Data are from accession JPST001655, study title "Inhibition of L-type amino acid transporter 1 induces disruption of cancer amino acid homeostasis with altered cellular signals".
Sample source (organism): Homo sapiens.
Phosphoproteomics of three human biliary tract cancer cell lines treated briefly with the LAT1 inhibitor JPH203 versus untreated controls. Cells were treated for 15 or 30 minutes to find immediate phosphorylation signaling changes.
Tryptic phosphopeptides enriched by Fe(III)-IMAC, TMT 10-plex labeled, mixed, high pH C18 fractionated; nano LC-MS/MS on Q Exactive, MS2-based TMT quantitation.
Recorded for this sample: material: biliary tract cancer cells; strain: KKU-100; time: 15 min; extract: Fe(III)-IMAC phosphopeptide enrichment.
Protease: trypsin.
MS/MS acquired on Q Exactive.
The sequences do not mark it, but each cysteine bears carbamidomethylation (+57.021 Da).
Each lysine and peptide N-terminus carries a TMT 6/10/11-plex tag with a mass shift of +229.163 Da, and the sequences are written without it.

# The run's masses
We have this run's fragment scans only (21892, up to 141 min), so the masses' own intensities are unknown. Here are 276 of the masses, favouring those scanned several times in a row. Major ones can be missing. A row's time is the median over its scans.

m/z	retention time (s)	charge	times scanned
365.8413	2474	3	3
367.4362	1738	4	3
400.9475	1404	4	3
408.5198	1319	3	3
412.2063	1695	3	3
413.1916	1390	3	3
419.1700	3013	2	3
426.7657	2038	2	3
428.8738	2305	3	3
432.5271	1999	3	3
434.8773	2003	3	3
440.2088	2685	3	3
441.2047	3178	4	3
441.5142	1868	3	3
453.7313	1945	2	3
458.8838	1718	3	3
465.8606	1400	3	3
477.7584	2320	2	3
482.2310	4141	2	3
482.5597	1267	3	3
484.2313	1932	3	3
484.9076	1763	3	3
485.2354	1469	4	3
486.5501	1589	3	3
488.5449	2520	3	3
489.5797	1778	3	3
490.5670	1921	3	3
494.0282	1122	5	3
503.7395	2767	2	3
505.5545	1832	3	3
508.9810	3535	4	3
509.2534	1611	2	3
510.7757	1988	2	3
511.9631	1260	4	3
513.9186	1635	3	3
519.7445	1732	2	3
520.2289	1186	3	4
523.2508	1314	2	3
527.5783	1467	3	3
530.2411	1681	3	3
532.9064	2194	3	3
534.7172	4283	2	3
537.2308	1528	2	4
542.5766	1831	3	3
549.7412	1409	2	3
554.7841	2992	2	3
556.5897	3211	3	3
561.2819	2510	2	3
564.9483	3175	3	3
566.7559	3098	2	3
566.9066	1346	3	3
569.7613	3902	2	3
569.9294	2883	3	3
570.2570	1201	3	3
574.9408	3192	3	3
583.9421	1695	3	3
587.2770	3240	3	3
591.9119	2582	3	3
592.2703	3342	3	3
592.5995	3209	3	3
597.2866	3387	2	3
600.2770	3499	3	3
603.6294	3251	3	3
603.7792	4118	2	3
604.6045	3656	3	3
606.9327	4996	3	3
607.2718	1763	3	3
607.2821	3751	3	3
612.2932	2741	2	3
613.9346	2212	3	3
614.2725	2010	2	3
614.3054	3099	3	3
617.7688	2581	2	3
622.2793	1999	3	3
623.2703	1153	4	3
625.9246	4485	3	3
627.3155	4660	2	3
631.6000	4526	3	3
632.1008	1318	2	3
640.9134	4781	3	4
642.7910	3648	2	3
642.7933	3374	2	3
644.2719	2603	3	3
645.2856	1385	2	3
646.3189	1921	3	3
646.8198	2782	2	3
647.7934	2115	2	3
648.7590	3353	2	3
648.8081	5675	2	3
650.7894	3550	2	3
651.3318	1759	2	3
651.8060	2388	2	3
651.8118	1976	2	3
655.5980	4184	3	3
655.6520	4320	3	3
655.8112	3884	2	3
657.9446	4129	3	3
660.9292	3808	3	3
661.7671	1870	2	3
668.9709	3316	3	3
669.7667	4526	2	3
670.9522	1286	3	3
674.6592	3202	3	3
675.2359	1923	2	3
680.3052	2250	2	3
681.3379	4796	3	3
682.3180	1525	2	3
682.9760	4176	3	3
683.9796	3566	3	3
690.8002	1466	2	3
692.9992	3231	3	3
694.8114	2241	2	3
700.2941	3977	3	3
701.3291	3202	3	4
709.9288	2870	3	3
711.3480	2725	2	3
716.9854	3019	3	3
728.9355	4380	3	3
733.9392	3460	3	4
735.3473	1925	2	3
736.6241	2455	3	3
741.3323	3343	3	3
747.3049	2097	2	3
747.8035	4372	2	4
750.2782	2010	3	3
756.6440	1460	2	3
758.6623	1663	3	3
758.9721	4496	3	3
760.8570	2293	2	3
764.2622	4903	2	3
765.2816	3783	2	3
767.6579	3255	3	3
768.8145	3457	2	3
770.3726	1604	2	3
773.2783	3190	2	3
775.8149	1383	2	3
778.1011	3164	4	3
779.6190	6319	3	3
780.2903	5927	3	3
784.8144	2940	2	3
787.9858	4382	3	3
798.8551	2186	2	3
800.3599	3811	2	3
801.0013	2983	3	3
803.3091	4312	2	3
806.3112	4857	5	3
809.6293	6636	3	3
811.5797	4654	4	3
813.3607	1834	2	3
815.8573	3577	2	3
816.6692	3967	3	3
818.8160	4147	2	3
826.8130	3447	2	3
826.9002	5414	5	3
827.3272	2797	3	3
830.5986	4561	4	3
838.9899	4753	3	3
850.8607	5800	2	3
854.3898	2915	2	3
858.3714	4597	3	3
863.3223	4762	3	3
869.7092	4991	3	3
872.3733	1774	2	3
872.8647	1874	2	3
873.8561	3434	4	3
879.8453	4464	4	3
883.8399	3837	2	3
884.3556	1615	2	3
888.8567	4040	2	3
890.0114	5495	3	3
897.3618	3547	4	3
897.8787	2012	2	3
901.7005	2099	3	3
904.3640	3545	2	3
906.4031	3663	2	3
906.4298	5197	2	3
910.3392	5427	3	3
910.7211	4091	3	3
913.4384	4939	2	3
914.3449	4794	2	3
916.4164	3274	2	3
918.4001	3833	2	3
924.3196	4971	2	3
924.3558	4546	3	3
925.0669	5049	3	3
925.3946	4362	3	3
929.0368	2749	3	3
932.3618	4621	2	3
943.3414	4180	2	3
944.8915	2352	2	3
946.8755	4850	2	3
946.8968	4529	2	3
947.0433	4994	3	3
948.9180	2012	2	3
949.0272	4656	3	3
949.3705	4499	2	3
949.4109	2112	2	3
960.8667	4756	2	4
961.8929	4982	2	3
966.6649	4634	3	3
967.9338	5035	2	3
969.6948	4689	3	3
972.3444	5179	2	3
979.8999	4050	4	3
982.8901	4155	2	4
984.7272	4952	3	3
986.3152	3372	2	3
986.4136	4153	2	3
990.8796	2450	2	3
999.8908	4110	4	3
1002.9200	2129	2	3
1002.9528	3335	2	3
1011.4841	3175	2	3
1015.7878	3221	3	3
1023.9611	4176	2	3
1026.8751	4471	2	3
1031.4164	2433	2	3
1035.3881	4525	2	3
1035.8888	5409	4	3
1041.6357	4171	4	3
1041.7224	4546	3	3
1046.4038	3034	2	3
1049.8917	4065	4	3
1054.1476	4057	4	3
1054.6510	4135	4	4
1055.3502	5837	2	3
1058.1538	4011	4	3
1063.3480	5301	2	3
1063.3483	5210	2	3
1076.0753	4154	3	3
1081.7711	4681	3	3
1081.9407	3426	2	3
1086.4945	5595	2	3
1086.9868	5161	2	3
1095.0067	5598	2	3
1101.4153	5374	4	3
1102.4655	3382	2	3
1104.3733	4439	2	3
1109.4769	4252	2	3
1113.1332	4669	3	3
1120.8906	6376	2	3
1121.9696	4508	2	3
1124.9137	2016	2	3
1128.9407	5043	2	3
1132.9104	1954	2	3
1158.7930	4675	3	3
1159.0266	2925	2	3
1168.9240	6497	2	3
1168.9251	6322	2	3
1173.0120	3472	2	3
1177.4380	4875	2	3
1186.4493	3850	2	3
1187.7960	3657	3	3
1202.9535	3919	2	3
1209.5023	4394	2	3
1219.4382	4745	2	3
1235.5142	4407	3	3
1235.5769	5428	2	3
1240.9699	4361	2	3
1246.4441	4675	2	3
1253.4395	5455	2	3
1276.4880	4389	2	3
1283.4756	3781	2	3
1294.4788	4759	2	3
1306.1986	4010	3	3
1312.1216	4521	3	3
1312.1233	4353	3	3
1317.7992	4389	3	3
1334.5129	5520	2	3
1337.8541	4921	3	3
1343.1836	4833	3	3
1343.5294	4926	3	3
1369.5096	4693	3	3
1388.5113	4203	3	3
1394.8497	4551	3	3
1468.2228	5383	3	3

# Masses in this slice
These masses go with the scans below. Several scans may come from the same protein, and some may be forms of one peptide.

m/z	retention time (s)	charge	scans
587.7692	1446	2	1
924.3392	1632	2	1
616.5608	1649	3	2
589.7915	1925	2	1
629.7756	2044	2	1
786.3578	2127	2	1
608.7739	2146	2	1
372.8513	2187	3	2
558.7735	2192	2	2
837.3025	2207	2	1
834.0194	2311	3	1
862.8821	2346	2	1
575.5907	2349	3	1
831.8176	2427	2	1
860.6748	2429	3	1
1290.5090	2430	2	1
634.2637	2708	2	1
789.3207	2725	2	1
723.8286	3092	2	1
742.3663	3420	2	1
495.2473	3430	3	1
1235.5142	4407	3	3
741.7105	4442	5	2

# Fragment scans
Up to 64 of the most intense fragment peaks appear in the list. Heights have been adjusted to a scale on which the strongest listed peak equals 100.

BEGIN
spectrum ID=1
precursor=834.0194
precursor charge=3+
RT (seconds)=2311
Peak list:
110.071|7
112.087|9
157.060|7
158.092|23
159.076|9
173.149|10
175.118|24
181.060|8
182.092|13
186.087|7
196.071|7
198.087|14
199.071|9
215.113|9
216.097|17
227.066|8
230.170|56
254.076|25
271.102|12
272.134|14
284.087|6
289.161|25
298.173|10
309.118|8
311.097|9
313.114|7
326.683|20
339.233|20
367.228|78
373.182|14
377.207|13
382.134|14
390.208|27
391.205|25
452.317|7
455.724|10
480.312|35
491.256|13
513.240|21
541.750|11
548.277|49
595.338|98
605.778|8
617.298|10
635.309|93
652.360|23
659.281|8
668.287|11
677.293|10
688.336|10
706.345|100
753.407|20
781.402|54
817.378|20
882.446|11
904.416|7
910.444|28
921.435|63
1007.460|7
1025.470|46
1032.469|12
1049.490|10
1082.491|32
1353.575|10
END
Matched peaks: 110.071 imm(H), 112.087 imm(R-NH3), 158.092 y(1)-NH3, 159.076 int AS, 175.118 y(1), 198.087 int QS-H2O, 215.113 y(2)-NH3, 216.097 int QS, 230.170 tag ion, 272.134 y(3)-NH3, 289.161 y(3), 298.173 b(3) 2+, 326.683 b(4) 2+, 339.233 a(1), 367.228 b(1), 373.182 y(4)-NH3, 390.208 y(4), 391.205 b(5) 2+, 452.317 a(2), 455.724 b(6) 2+, 480.312 b(2), 491.256 y(5), 513.240 b(7) 2+, 541.750 b(8) 2+, 548.277 y(6), 595.338 b(3), 617.298 y(7)-H2O, 635.309 y(7), 652.360 b(4), 677.293 b(11)-H3PO4 2+, 688.336 y(8)-H2O, 706.345 y(8), 753.407 a(5), 781.402 b(5), 817.378 y(9)-NH3, 882.446 a(6), 904.416 y(10)-NH3, 910.444 b(6), 921.435 y(10), 1007.460 b(7)-H2O, 1025.470 b(7), 1032.469 y(11)-NH3, 1049.490 y(11), 1082.491 b(8), 1353.575 b(11)-H3PO4
Peptide matches:
* HLDGEEDGS(+79.97)SDQSQASGTTGGR | 50%
* HLDGEEDGSS(+79.97)DQSQASGTTGGR | 50%
Source protein: Melanoma-associated antigen D2 (MAGED2, Q9UNF1)

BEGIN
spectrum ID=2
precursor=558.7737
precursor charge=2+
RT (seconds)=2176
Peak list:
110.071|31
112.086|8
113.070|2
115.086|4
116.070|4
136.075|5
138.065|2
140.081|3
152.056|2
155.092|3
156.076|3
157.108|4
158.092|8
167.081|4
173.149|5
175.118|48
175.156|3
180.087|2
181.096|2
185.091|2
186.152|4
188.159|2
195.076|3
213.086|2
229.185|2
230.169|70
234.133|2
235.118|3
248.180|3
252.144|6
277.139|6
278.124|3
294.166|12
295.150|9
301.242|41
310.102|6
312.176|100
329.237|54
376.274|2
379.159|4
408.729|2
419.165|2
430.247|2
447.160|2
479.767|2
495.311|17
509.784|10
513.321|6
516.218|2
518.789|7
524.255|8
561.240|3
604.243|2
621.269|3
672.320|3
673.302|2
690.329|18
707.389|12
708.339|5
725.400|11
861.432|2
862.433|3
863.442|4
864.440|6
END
Matched peaks: 110.071 imm(H), 112.086 imm(R-NH3), 157.108 y(1)-H2O, 158.092 y(1)-NH3, 175.118 y(1), 185.091 int PD-CO, 213.086 int PD, 230.169 tag ion, 294.166 y(2)-H2O, 295.150 y(2)-NH3, 301.242 a(1), 312.176 y(2), 329.237 b(1), 495.311 b(3)-H3PO4, 509.784 parent-H3PO4 2+, 524.255 y(4), 672.320 b(4)-H2O, 690.329 y(6)-H3PO4, 707.389 b(5)-H3PO4
Peptide matches:
* VPS(+79.97)PDHR | 98%
Source protein: Pre-mRNA-splicing factor 38A (PRPF38A, Q8NAV1)

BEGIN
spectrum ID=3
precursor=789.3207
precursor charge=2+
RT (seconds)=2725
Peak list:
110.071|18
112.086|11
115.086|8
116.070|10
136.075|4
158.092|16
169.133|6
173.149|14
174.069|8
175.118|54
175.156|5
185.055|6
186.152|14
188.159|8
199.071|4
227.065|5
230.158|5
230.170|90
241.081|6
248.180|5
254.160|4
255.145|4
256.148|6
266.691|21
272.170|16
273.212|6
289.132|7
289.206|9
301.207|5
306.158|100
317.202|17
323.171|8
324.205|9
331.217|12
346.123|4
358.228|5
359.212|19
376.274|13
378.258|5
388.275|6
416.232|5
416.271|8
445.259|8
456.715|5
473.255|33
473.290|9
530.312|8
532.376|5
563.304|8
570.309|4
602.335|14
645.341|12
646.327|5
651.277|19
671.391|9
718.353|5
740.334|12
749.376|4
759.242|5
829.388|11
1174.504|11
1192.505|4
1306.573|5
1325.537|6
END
Matched peaks: 112.086 imm(R-NH3), 158.092 y(1)-NH3, 175.118 y(1), 230.170 tag ion, 289.132 y(2)-NH3, 289.206 a(1), 306.158 y(2), 317.202 b(1), 346.123 int DTE, 388.275 a(2), 416.271 b(2), 473.290 b(3), 530.312 b(4), 645.341 b(5), 651.277 y(5), 740.334 parent-H3PO4 2+, 829.388 b(7)-H3PO4, 1174.504 b(10)-H3PO4
Peptide matches:
* SVGGDS(+79.97)DTEDMR | 99%
Source protein: Protein TASOR (TASOR, Q9UK61)

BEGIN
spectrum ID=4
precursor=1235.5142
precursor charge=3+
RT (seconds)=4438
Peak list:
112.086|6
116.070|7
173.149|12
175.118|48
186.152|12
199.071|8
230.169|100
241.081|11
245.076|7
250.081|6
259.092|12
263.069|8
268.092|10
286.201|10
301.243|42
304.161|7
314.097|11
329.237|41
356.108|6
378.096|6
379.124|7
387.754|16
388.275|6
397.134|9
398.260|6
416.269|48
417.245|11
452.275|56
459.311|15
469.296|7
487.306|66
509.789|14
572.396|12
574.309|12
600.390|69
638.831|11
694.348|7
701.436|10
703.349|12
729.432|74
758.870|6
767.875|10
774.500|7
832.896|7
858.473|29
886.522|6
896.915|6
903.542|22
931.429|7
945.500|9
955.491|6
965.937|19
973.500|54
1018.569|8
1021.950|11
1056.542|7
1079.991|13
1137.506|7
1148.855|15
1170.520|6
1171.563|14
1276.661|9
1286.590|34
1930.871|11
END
Matched peaks: 112.086 imm(R-NH3), 175.118 y(1), 230.169 tag ion, 241.081 int EE-H2O, 245.076 int ED, 259.092 int EE, 263.069 int DM(+15.99), 301.243 a(1), 304.161 y(2), 329.237 b(1), 378.096 int DM(+15.99)D, 387.754 y(4) 2+, 388.275 a(2), 398.260 b(2)-H2O, 416.269 b(2), 417.245 y(3), 452.275 y(5) 2+, 459.311 a(3), 469.296 b(3)-H2O, 487.306 b(3), 509.789 y(6) 2+, 572.396 a(4), 574.309 y(7) 2+, 600.390 b(4), 638.831 y(8) 2+, 694.348 y(9)-H2O 2+, 701.436 a(5), 703.349 y(9) 2+, 729.432 b(5), 758.870 y(10)-H2O 2+, 767.875 y(10) 2+, 774.500 y(4), 858.473 b(6), 886.522 y(5)-NH3, 896.915 y(12) 2+, 903.542 y(5), 931.429 y(13)-H3PO4 2+, 945.500 a(7), 955.491 b(7)-H2O, 973.500 b(7), 1018.569 y(6), 1056.542 b(8)-CH4SO, 1171.563 b(9)-CH4SO, 1276.661 y(8), 1286.590 b(10)-CH4SO
Peptide matches:
* VSALEEDM(+15.99)DDVES(+79.97)S(+79.97)EEEEEEDEKLER | 99%
Source protein: Pre-mRNA-splicing factor 38A (PRPF38A, Q8NAV1)

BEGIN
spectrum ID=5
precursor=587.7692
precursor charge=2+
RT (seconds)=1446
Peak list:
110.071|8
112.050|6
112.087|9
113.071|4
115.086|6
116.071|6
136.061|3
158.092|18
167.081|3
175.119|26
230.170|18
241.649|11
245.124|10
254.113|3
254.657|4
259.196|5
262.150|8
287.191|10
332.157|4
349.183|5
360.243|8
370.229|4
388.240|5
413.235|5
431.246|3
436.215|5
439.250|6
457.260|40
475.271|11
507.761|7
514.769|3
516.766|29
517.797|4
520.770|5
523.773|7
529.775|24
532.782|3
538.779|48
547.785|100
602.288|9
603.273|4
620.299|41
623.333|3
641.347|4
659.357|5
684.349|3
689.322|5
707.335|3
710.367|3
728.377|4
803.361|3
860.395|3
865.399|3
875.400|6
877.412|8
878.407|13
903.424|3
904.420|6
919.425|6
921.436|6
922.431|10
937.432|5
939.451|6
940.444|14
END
Matched peaks: 112.087 imm(R-NH3), 158.092 y(1)-NH3, 175.119 y(1), 230.170 tag ion, 245.124 y(2)-NH3, 259.196 a(1), 262.150 y(2), 287.191 b(1), 332.157 y(3)-NH3, 349.183 y(3), 360.243 a(2), 370.229 b(2)-H2O, 388.240 b(2), 436.215 y(4), 457.260 b(3)-H3PO4, 538.779 parent-H3PO4 2+, 602.288 y(6)-H2O, 603.273 y(6)-NH3, 620.299 y(6), 641.347 b(5)-H3PO4, 689.322 y(7)-H3PO4, 728.377 b(6)-H3PO4
Peptide matches:
* GTS(+79.97)PSSSSR | 98%
Source protein: Nuclear pore complex protein Nup93 (NUP93, Q8N1F7)

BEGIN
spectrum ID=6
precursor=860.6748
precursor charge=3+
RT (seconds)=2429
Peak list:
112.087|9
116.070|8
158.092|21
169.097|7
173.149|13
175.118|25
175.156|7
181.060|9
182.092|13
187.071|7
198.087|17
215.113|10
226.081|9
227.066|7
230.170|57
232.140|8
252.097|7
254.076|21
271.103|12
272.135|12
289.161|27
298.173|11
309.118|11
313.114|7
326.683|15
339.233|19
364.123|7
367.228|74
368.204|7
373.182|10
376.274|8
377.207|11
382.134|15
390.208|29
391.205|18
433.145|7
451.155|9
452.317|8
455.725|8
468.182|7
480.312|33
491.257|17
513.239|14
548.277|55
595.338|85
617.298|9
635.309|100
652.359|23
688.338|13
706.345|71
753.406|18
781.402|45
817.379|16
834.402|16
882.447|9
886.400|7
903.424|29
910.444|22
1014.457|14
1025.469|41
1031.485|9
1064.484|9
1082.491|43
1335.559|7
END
Matched peaks: 112.087 imm(R-NH3), 158.092 y(1)-NH3, 175.118 y(1), 187.071 int GE, 215.113 y(2)-NH3, 230.170 tag ion, 232.140 y(2), 272.135 y(3)-NH3, 289.161 y(3), 298.173 b(3) 2+, 326.683 b(4) 2+, 339.233 a(1), 367.228 b(1), 373.182 y(4)-NH3, 390.208 y(4), 391.205 b(5) 2+, 452.317 a(2), 455.725 b(6) 2+, 480.312 b(2), 491.257 y(5), 513.239 b(7) 2+, 548.277 y(6), 595.338 b(3), 617.298 y(7)-H2O, 635.309 y(7), 652.359 b(4), 688.338 y(8)-H2O, 706.345 y(8), 753.406 a(5), 781.402 b(5), 817.379 y(9)-NH3, 834.402 y(9), 882.447 a(6), 903.424 y(10)-H3PO4, 910.444 b(6), 1025.469 b(7), 1031.485 y(11)-H3PO4, 1064.484 b(8)-H2O, 1082.491 b(8)
Peptide matches:
* HLDGEEDGSS(+79.97)DQS(+79.97)QASGTTGGR | 75%
* HLDGEEDGS(+79.97)SDQS(+79.97)QASGTTGGR | 20%
Source protein: Melanoma-associated antigen D2 (MAGED2, Q9UNF1)

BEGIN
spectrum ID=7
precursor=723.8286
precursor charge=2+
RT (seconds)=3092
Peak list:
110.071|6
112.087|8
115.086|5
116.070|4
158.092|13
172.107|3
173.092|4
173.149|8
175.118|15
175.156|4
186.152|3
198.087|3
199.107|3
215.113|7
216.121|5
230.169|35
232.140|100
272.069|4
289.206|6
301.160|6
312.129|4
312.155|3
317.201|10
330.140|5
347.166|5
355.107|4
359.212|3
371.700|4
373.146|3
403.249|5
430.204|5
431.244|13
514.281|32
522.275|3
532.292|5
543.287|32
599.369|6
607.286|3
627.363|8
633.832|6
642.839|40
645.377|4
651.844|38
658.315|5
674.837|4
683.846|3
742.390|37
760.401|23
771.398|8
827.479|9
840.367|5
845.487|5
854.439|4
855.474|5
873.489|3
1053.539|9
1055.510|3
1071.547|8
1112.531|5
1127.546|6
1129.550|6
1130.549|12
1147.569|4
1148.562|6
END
Matched peaks: 112.087 imm(R-NH3), 158.092 y(1)-NH3, 175.118 y(1), 215.113 y(2)-NH3, 230.169 tag ion, 232.140 y(2), 289.206 a(1), 317.201 b(1), 330.140 y(3)-NH3, 347.166 y(3), 403.249 a(2), 430.204 y(4)-CH4SO, 431.244 b(2), 514.281 b(3)-H3PO4, 543.287 y(5)-CH4SO, 607.286 y(5), 627.363 b(4)-H3PO4, 658.315 y(6)-CH4SO, 674.837 parent-H3PO4 2+, 742.390 b(5)-H3PO4, 771.398 y(7)-CH4SO, 840.367 b(5), 855.474 b(6)-H3PO4
Peptide matches:
* SNT(+79.97)LDIM(+15.99)DGR | 99%
Source protein: Protein furry homolog-like (FRYL, O94915)

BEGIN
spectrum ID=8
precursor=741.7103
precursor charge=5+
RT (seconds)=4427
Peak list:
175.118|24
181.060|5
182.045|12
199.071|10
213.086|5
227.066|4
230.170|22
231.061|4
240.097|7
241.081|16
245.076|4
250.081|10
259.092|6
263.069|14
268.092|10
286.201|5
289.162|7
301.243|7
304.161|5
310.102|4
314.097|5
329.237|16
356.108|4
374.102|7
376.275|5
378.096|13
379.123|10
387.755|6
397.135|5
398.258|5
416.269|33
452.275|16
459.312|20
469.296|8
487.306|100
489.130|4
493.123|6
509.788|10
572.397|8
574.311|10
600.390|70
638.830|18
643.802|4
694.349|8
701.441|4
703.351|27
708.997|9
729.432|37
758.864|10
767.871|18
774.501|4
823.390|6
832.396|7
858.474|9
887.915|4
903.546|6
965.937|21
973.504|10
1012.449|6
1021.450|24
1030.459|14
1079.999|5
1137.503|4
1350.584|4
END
The same neutral mass as scan 4, in a different charge state and at about the same time. Shared peaks include scan 4's y(4) 2+, y(5), y(5) 2+, y(6) 2+, y(7) 2+, y(8) 2+, y(9) 2+ and y(10) 2+.
Matched peaks: 175.118 y(1), 227.066 int ED-H2O, 230.170 tag ion, 231.061 int DD, 241.081 int EE-H2O, 245.076 int ED, 259.092 int EE, 263.069 int DM(+15.99), 301.243 a(1), 304.161 y(2), 329.237 b(1), 378.096 int DM(+15.99)D, 387.755 y(4) 2+, 398.258 b(2)-H2O, 416.269 b(2), 452.275 y(5) 2+, 459.312 a(3), 469.296 b(3)-H2O, 487.306 b(3), 493.123 int DM(+15.99)DD, 509.788 y(6) 2+, 572.397 a(4), 574.311 y(7) 2+, 600.390 b(4), 638.830 y(8) 2+, 694.349 y(9)-H2O 2+, 701.441 a(5), 703.351 y(9) 2+, 729.432 b(5), 758.864 y(10)-H2O 2+, 767.871 y(10) 2+, 774.501 y(4), 823.390 y(11)-H2O 2+, 832.396 y(11) 2+, 858.474 b(6), 887.915 y(12)-H2O 2+, 903.546 y(5), 973.504 b(7), 1350.584 b(10)
Peptide matches:
* VSALEEDM(+15.99)DDVES(+79.97)S(+79.97)EEEEEEDEKLER | 99%
Source protein: Pre-mRNA-splicing factor 38A (PRPF38A, Q8NAV1)

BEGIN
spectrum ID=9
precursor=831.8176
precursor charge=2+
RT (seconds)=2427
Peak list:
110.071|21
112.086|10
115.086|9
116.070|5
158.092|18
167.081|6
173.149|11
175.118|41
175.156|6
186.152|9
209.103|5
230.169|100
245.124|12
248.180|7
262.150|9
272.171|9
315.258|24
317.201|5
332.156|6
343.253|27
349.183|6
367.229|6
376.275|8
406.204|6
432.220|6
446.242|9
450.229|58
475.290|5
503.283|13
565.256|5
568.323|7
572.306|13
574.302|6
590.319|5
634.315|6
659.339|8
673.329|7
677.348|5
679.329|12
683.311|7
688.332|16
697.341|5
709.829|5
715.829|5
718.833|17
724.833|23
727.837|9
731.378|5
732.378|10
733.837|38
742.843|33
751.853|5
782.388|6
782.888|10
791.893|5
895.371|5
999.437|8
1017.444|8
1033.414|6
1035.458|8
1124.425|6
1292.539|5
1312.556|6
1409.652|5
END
Matched peaks: 112.086 imm(R-NH3), 158.092 y(1)-NH3, 175.118 y(1), 230.169 tag ion, 245.124 y(2)-NH3, 262.150 y(2), 315.258 a(1), 332.156 y(3)-NH3, 343.253 b(1), 349.183 y(3), 432.220 y(4)-H2O, 450.229 y(4), 475.290 a(2), 503.283 b(2), 565.256 y(5), 572.306 b(3)-H3PO4, 659.339 b(4)-H3PO4, 895.371 y(9)-H3PO4
Peptide matches:
* LCS(+79.97)SS(+79.97)SSDTSSR | 20%
* LCS(+79.97)SSS(+79.97)SDTSSR | 20%
* LCS(+79.97)SSSS(+79.97)DTSSR | 15%
* LCSSS(+79.97)S(+79.97)SDTSSR | 10%
Source protein: Zinc finger C3HC-type protein 1 (ZC3HC1, Q86WB0), if the peptide is right

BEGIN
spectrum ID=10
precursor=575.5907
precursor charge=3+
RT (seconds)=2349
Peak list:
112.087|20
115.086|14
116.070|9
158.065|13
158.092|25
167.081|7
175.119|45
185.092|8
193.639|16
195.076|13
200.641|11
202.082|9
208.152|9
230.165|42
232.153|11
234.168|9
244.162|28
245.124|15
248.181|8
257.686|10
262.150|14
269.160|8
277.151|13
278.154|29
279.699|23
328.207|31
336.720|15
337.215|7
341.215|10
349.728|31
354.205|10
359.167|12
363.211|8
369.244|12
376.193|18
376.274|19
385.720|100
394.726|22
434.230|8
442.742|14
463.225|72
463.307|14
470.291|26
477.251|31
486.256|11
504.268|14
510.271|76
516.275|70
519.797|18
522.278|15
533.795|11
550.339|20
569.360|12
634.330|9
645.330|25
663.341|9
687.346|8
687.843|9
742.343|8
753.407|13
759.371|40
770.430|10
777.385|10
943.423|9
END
Matched peaks: 112.087 imm(R-NH3), 158.092 y(1)-NH3, 175.119 y(1), 193.639 b(1) 2+, 244.162 b(2) 2+, 245.124 y(2)-NH3, 262.150 y(2), 328.207 b(4)-H3PO4 2+, 359.167 y(3)-NH3, 376.193 y(3), 385.720 b(5)-H3PO4 2+, 442.742 b(6)-H3PO4 2+, 463.225 y(4), 470.291 b(2)-NH3, 569.360 b(3)-NH3, 645.330 y(6)-H3PO4, 759.371 y(7)-H3PO4, 770.430 b(5)-H3PO4
Peptide matches:
* RTVS(+79.97)DNS(+79.97)LSNSR | 75%
* RTVS(+79.97)DNSLS(+79.97)NSR | 25%
Source protein: Formin-binding protein 1 (FNBP1, Q96RU3)

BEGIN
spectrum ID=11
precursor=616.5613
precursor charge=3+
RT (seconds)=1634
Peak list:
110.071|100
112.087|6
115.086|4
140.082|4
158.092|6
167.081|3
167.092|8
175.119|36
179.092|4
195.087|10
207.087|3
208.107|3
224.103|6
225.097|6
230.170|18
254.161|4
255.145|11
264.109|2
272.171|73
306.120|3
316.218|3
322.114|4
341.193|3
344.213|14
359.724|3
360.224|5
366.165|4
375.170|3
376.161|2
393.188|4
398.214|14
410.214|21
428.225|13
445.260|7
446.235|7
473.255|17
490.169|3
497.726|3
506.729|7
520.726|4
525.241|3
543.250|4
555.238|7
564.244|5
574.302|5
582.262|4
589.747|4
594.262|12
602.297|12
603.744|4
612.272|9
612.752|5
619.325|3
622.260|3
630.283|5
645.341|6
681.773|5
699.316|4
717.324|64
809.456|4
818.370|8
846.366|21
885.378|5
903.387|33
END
Matched peaks: 112.087 imm(R-NH3), 158.092 y(1)-NH3, 175.119 y(1), 230.170 tag ion, 254.161 y(2)-H2O, 255.145 y(2)-NH3, 272.171 y(2), 316.218 a(1), 344.213 b(1), 445.260 b(2), 574.302 b(3)
Peptide matches:
* NTEGSY(+79.97)QCS(+79.97)CPR | 50%
* NTEGS(+79.97)YQCS(+79.97)CPR | 25%
* NTEGS(+79.97)Y(+79.97)QCSCPR | 15%
Source protein: Fibrillin-2 (FBN2, P35556)

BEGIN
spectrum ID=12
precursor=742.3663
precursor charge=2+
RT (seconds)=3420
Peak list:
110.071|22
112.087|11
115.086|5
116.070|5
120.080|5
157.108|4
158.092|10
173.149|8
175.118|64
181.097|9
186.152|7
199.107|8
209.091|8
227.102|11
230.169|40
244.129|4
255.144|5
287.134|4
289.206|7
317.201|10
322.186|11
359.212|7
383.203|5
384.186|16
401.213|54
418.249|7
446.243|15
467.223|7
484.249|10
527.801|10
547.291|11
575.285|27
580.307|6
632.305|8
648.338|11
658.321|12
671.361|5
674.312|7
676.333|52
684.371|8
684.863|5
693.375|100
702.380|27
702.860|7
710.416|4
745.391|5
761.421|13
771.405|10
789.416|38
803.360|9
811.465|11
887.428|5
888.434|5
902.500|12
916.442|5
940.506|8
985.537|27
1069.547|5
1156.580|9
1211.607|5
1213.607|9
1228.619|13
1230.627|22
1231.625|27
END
Matched peaks: 112.087 imm(R-NH3), 157.108 y(1)-H2O, 158.092 y(1)-NH3, 175.118 y(1), 199.107 int PE-CO, 209.091 int PE-H2O, 227.102 int PE, 230.169 tag ion, 287.134 y(2)-NH3, 289.206 a(1), 317.201 b(1), 383.203 y(3)-H2O, 384.186 y(3)-NH3, 401.213 y(3), 418.249 a(2), 446.243 b(2), 484.249 y(4)-H3PO4, 547.291 a(3), 575.285 b(3), 648.338 a(4), 658.321 b(4)-H2O, 676.333 b(4), 693.375 parent-H3PO4 2+, 710.416 y(6)-H3PO4, 761.421 a(5), 771.405 b(5)-H2O, 789.416 b(5), 811.465 y(7)-H3PO4, 902.500 b(6), 940.506 y(8)-H3PO4, 985.537 b(7)-H3PO4, 1069.547 y(9)-H3PO4
Peptide matches:
* SEETLLT(+79.97)PER | 99%
Source protein: Rho GTPase-activating protein 11A (ARHGAP11A, Q6P4F7)

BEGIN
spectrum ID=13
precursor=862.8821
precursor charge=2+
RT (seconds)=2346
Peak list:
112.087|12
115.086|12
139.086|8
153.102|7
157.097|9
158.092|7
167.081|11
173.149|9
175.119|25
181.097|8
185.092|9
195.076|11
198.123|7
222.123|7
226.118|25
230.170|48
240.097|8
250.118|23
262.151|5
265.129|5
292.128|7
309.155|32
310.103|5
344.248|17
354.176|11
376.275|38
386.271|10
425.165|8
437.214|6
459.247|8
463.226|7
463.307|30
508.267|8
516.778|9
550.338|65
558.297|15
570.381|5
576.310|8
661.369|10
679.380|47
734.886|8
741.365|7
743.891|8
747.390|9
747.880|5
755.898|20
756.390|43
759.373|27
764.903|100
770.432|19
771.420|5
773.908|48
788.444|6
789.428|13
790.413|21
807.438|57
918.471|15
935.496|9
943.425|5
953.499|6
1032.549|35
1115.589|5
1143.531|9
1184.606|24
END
Matched peaks: 112.087 imm(R-NH3), 158.092 y(1)-NH3, 175.119 y(1), 230.170 tag ion, 262.151 y(2), 386.271 b(1), 463.226 y(4), 558.297 y(5)-H2O, 576.310 y(5), 759.373 y(7)-H3PO4, 770.432 b(5)-H3PO4
Peptide matches:
* RTVS(+79.97)DNS(+79.97)LSNSR | 50%
* RT(+79.97)VSDNS(+79.97)LSNSR | 35%
Source protein: Formin-binding protein 1 (FNBP1, Q96RU3), if the peptide is right

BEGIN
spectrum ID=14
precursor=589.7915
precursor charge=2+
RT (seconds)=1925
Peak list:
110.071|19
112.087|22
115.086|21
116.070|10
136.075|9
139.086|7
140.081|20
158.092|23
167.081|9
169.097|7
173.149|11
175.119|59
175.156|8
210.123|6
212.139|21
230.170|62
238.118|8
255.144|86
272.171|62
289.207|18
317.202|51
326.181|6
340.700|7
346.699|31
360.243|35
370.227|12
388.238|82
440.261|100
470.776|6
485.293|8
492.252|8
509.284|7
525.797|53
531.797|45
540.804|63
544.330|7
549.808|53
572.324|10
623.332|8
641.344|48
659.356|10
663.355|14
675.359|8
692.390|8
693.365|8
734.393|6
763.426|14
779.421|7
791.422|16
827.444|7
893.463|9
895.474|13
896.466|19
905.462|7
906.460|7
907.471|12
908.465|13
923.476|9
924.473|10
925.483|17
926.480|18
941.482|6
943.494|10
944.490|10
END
Matched peaks: 112.087 imm(R-NH3), 158.092 y(1)-NH3, 169.097 int AP, 175.119 y(1), 230.170 tag ion, 255.144 y(2)-NH3, 272.171 y(2), 289.207 a(1), 317.202 b(1), 326.181 y(3)-NH3, 360.243 a(2), 370.227 b(2)-H2O, 388.238 b(2), 440.261 y(4), 485.293 b(3), 509.284 y(5)-H3PO4, 540.804 parent-H3PO4 2+, 544.330 a(4), 572.324 b(4), 641.344 b(5)-H3PO4, 693.365 y(7)-H3PO4
Peptide matches:
* SAPSS(+79.97)PAPR | 90%
* SAPS(+79.97)SPAPR | 5%
Source protein: DENN domain-containing protein 4B (DENND4B, O75064)

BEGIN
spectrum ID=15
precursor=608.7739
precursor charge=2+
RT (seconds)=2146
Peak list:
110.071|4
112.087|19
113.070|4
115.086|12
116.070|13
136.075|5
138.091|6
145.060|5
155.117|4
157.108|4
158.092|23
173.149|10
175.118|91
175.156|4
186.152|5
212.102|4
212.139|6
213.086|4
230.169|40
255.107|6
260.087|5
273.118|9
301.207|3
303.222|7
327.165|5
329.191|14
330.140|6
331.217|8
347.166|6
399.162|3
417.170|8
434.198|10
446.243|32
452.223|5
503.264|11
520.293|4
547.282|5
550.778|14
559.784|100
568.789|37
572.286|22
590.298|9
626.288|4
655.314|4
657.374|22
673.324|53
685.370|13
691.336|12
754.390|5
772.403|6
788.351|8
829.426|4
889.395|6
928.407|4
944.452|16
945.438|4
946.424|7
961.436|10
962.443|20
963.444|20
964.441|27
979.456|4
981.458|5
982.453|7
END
Matched peaks: 112.087 imm(R-NH3), 145.060 int SG, 157.108 y(1)-H2O, 158.092 y(1)-NH3, 175.118 y(1), 230.169 tag ion, 260.087 int SGD, 273.118 y(2)-NH3, 303.222 a(1), 330.140 y(3)-NH3, 331.217 b(1), 347.166 y(3), 417.170 y(4)-NH3, 434.198 y(4), 446.243 b(2), 503.264 b(3), 547.282 y(5), 559.784 parent-H3PO4 2+, 572.286 b(4)-H3PO4, 673.324 y(7)-H3PO4, 685.370 b(5)-H3PO4, 772.403 b(6)-H3PO4, 788.351 y(8)-H3PO4, 829.426 b(7)-H3PO4, 944.452 b(8)-H3PO4
Peptide matches:
* TDGS(+79.97)ISGDR | 99%
Source protein: RNA-binding protein FXR2 (FXR2, P51116)

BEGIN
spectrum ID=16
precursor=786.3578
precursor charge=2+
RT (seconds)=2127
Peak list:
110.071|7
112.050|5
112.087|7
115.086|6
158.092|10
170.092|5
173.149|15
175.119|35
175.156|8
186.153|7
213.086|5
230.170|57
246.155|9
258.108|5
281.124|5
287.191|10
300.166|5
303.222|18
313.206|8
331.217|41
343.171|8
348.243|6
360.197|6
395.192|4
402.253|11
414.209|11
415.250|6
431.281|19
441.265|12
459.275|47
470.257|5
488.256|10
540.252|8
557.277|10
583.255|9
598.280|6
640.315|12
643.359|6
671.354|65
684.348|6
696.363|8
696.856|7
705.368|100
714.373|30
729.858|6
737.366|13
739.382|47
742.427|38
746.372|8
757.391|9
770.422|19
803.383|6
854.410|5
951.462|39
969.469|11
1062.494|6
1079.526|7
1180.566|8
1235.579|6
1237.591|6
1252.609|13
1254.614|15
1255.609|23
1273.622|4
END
Matched peaks: 112.087 imm(R-NH3), 158.092 y(1)-NH3, 175.119 y(1), 230.170 tag ion, 246.155 y(2), 303.222 a(1), 331.217 b(1), 343.171 y(3)-NH3, 360.197 y(3), 431.281 a(2), 441.265 b(2)-H2O, 459.275 b(2), 488.256 y(4), 557.277 y(5)-H3PO4, 643.359 a(4), 671.354 b(4), 737.366 parent-H3PO4 2+, 742.427 a(5), 770.422 b(5), 803.383 y(7)-H3PO4
Peptide matches:
* TQPDVM(+15.99)S(+79.97)QNAR | 99%
Source protein: Serine/threonine-protein kinase SMG1 (SMG1, Q96Q15)

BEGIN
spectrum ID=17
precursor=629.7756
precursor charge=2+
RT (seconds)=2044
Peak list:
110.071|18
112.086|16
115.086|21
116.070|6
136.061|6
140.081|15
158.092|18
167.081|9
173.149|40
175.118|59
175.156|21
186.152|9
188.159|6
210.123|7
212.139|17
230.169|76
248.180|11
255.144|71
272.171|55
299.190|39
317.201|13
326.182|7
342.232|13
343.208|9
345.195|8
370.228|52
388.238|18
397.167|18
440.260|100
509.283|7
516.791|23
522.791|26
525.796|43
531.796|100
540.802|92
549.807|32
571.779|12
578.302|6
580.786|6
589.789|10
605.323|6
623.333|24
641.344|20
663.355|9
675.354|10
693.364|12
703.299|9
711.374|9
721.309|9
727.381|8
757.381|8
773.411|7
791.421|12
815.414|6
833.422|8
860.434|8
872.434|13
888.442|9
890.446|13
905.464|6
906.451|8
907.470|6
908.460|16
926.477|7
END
Matched peaks: 112.086 imm(R-NH3), 158.092 y(1)-NH3, 175.118 y(1), 230.169 tag ion, 255.144 y(2)-NH3, 272.171 y(2), 326.182 y(3)-NH3, 343.208 y(3), 370.228 b(2)-H3PO4, 397.167 b(1), 440.260 y(4), 509.283 y(5)-H2O, 580.786 parent-H3PO4 2+, 693.364 y(7)-H3PO4, 721.309 b(5)-H3PO4
Peptide matches:
* S(+79.97)APS(+79.97)SPAPR | 45%
* S(+79.97)APSS(+79.97)PAPR | 45%
* SAPS(+79.97)S(+79.97)PAPR | 10%
Source protein: DENN domain-containing protein 4B (DENND4B, O75064)

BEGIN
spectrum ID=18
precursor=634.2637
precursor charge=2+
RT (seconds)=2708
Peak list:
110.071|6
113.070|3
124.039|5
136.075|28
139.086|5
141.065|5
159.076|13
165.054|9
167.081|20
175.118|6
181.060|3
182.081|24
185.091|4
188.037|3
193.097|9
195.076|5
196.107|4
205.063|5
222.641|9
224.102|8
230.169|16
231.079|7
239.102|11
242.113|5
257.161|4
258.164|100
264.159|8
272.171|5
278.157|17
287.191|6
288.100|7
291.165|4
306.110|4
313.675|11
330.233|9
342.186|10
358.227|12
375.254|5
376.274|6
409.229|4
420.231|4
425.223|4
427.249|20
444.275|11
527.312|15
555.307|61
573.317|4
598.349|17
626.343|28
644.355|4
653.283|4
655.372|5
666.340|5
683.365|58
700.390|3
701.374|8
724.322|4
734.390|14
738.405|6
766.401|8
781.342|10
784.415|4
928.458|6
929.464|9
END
Matched peaks: 136.075 imm(Y), 182.081 y(1), 230.169 tag ion, 239.102 y(2), 287.191 b(1), 288.100 int GM(+15.99)T-H2O, 306.110 int GM(+15.99)T, 330.233 a(2), 358.227 b(2), 427.249 b(3)-H3PO4, 555.307 b(4)-H3PO4, 626.343 b(5)-H3PO4, 653.283 b(4), 683.365 b(6)-H3PO4, 724.322 b(5), 781.342 b(6)
Peptide matches:
* GAS(+79.97)QAGM(+15.99)TGY | 99%
Source protein: Transgelin (TAGLN, Q01995) (or a close relative)

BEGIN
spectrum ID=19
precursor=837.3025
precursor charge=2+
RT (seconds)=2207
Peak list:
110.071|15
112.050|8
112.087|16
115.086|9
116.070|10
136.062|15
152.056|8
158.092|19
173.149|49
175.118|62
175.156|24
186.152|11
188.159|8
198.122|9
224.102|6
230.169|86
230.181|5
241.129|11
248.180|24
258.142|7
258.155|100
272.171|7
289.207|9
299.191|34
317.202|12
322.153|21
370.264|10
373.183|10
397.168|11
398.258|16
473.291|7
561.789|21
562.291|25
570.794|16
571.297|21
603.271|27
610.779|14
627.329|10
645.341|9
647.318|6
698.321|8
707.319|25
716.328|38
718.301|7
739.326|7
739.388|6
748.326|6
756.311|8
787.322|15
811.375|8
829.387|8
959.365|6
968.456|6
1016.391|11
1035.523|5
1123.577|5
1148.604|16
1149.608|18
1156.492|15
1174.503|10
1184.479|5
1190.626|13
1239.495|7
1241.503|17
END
Against scan 3, this peptide measures about 95.96 Da heavier. Shared peaks include that scan's b(1), b(3), b(5) and y(1).
Matched peaks: 112.087 imm(R-NH3), 158.092 y(1)-NH3, 175.118 y(1), 230.169 tag ion, 258.155 y(2)-CH4SO, 289.207 a(1), 317.202 b(1), 322.153 y(2), 373.183 y(3)-CH4SO, 398.258 b(2)-H2O, 473.291 b(3), 627.329 b(5)-H2O, 645.341 b(5), 829.387 b(7)-H3PO4
Peptide matches:
* SVGGDS(+79.97)DT(+79.97)EDM(+15.99)R | 85%
* S(+79.97)VGGDSDT(+79.97)EDM(+15.99)R | 10%
Source protein: Protein TASOR (TASOR, Q9UK61)

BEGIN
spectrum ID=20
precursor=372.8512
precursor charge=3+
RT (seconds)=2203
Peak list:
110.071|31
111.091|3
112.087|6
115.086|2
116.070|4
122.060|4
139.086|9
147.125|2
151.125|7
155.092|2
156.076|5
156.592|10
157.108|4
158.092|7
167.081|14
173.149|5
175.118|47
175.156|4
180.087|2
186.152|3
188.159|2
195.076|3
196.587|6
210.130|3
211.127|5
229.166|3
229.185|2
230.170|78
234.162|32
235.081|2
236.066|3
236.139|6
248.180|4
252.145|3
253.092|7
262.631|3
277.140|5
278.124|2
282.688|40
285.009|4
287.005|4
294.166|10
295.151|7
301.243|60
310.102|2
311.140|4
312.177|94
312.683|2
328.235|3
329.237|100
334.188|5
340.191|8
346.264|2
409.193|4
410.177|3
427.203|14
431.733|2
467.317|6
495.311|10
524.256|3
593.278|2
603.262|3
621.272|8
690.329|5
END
The same neutral mass as scan 2, at another charge and at about the same time. Recurring here: scan 2's b(1), y(1), y(2) and y(4).
Matched peaks: 110.071 imm(H), 112.087 imm(R-NH3), 156.592 y(2) 2+, 157.108 y(1)-H2O, 158.092 y(1)-NH3, 175.118 y(1), 230.170 tag ion, 253.092 int DH, 262.631 y(4) 2+, 294.166 y(2)-H2O, 295.151 y(2)-NH3, 301.243 a(1), 312.177 y(2), 329.237 b(1), 340.191 parent-H3PO4 3+, 409.193 y(3)-H2O, 410.177 y(3)-NH3, 427.203 y(3), 495.311 b(3)-H3PO4, 524.256 y(4)
Peptide matches:
* VPS(+79.97)PDHR | 99%
Source protein: Pre-mRNA-splicing factor 38A (PRPF38A, Q8NAV1)

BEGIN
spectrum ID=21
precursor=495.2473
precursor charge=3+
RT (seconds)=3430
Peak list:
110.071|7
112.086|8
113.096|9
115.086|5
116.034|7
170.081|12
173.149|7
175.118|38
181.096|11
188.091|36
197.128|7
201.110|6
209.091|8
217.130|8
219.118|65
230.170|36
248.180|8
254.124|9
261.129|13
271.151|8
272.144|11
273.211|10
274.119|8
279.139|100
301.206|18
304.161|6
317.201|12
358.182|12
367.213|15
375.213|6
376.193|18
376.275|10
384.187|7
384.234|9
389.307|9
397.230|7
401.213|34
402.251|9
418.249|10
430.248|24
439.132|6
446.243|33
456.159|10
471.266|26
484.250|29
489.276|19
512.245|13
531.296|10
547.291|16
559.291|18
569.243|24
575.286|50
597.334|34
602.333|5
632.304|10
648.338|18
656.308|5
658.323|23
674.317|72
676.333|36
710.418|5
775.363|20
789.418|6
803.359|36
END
The same neutral mass as scan 12, at another charge and at about the same time. Recurring here: scan 12's b(1), b(2), b(3), b(4), b(5), y(1) and y(3).
Matched peaks: 112.086 imm(R-NH3), 175.118 y(1), 201.110 y(3) 2+, 230.170 tag ion, 304.161 y(2), 317.201 b(1), 384.187 y(3)-NH3, 401.213 y(3), 418.249 a(2), 446.243 b(2), 484.250 y(4)-H3PO4, 547.291 a(3), 575.286 b(3), 597.334 y(5)-H3PO4, 648.338 a(4), 658.323 b(4)-H2O, 676.333 b(4), 710.418 y(6)-H3PO4, 789.418 b(5)
Peptide matches:
* SEETLLT(+79.97)PER | 99%
Source protein: Rho GTPase-activating protein 11A (ARHGAP11A, Q6P4F7)

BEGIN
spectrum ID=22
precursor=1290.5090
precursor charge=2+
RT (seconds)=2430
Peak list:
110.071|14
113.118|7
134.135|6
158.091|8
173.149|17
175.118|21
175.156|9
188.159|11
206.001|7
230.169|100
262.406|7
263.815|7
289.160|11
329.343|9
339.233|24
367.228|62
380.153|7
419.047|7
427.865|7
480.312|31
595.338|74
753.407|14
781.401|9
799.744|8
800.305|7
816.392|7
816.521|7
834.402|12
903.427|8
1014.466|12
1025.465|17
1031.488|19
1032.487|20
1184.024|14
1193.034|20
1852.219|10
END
Matched peaks: 110.071 imm(H), 158.091 y(1)-NH3, 175.118 y(1), 230.169 tag ion, 289.160 y(3), 339.233 a(1), 367.228 b(1), 480.312 b(2), 595.338 b(3), 753.407 a(5), 781.401 b(5), 816.392 y(9)-H2O, 834.402 y(9), 903.427 y(10)-H3PO4, 1025.465 b(7), 1031.488 y(11)-H3PO4, 1032.487 y(11)-H3PO4 isotope
Peptide matches:
* HLDGEEDGS(+79.97)SDQS(+79.97)QASGTTGGR | 25%
* HLDGEEDGSS(+79.97)DQS(+79.97)QASGTTGGR | 15%
* HLDGEEDGS(+79.97)SDQSQAS(+79.97)GTTGGR | 10%
* HLDGEEDGS(+79.97)SDQSQASGTT(+79.97)GGR | 10%
Source protein: Melanoma-associated antigen D2 (MAGED2, Q9UNF1), if the peptide is right

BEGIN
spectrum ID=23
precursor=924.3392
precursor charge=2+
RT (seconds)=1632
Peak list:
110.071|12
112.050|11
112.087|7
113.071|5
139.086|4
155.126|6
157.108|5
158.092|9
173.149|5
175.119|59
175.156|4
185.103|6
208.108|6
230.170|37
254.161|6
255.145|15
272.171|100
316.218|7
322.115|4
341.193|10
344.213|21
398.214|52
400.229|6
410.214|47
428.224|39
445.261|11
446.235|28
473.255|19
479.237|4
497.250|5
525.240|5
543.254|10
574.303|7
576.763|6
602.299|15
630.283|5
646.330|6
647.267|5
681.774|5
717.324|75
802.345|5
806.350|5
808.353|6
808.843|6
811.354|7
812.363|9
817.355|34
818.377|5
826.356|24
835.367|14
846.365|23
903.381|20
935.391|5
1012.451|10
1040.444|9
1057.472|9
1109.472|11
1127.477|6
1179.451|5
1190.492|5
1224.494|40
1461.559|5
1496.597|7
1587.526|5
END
Matched peaks: 112.087 imm(R-NH3), 157.108 y(1)-H2O, 158.092 y(1)-NH3, 175.119 y(1), 230.170 tag ion, 254.161 y(2)-H2O, 255.145 y(2)-NH3, 272.171 y(2), 316.218 a(1), 344.213 b(1), 445.261 b(2), 574.303 b(3)
Peptide matches:
* NTEGS(+79.97)Y(+79.97)QCSCPR | 65%
* NTEGS(+79.97)YQCS(+79.97)CPR | 20%
* NTEGSY(+79.97)QCS(+79.97)CPR | 5%
Source protein: Fibrillin-2 (FBN2, P35556)

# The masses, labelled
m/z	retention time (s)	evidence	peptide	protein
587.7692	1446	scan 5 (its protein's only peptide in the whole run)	GTS(+79.97)PSSSSR	NUP93 (rests on one peptide)
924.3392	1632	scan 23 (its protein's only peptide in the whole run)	NTEGS(+79.97)Y(+79.97)QCSCPR (site uncertain)	FBN2 (rests on one peptide)
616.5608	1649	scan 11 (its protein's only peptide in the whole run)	NTEGSY(+79.97)QCS(+79.97)CPR (site uncertain)	FBN2 (rests on one peptide)
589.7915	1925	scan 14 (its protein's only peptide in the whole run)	SAPSS(+79.97)PAPR (site uncertain)	DENND4B (rests on one peptide)
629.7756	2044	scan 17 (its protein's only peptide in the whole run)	S(+79.97)APS(+79.97)SPAPR (site uncertain)	DENND4B (rests on one peptide)
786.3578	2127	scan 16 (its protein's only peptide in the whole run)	TQPDVM(+15.99)S(+79.97)QNAR	SMG1 (rests on one peptide)
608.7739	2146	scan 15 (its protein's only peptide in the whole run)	TDGS(+79.97)ISGDR	FXR2 (rests on one peptide)
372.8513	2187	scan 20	VPS(+79.97)PDHR	PRPF38A
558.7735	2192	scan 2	VPS(+79.97)PDHR	PRPF38A
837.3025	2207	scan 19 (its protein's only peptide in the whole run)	SVGGDS(+79.97)DT(+79.97)EDM(+15.99)R (site uncertain)	TASOR (rests on one peptide)
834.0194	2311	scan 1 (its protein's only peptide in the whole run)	HLDGEEDGS(+79.97)SDQSQASGTTGGR (site uncertain)	MAGED2 (rests on one peptide)
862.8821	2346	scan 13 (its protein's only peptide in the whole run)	RTVS(+79.97)DNS(+79.97)LSNSR (only a guess)	FNBP1, if the peptide is right (rests on one peptide)
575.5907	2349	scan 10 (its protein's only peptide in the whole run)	RTVS(+79.97)DNS(+79.97)LSNSR (site uncertain)	FNBP1 (rests on one peptide)
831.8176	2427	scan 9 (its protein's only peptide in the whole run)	LCS(+79.97)SS(+79.97)SSDTSSR (only a guess)	ZC3HC1, if the peptide is right (rests on one peptide)
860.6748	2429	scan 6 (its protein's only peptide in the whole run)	HLDGEEDGSS(+79.97)DQS(+79.97)QASGTTGGR (site uncertain)	MAGED2 (rests on one peptide)
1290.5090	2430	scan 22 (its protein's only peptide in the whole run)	HLDGEEDGS(+79.97)SDQS(+79.97)QASGTTGGR (only a guess)	MAGED2, if the peptide is right (rests on one peptide)
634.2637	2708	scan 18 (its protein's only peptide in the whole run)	GAS(+79.97)QAGM(+15.99)TGY	TAGLN (or a close relative) (rests on one peptide)
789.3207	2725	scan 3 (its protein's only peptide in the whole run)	SVGGDS(+79.97)DTEDMR	TASOR (rests on one peptide)
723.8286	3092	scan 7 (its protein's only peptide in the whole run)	SNT(+79.97)LDIM(+15.99)DGR	FRYL (rests on one peptide)
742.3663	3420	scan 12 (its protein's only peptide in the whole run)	SEETLLT(+79.97)PER	ARHGAP11A (rests on one peptide)
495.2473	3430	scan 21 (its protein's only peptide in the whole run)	SEETLLT(+79.97)PER	ARHGAP11A (rests on one peptide)
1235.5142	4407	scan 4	VSALEEDM(+15.99)DDVES(+79.97)S(+79.97)EEEEEEDEKLER	PRPF38A
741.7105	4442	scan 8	VSALEEDM(+15.99)DDVES(+79.97)S(+79.97)EEEEEEDEKLER	PRPF38A

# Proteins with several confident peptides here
- Scans 2, 4, 8 and 20: 2 peptides of Pre-mRNA-splicing factor 38A (PRPF38A, Q8NAV1). These scans cover residues 181-213 of its 312 residues.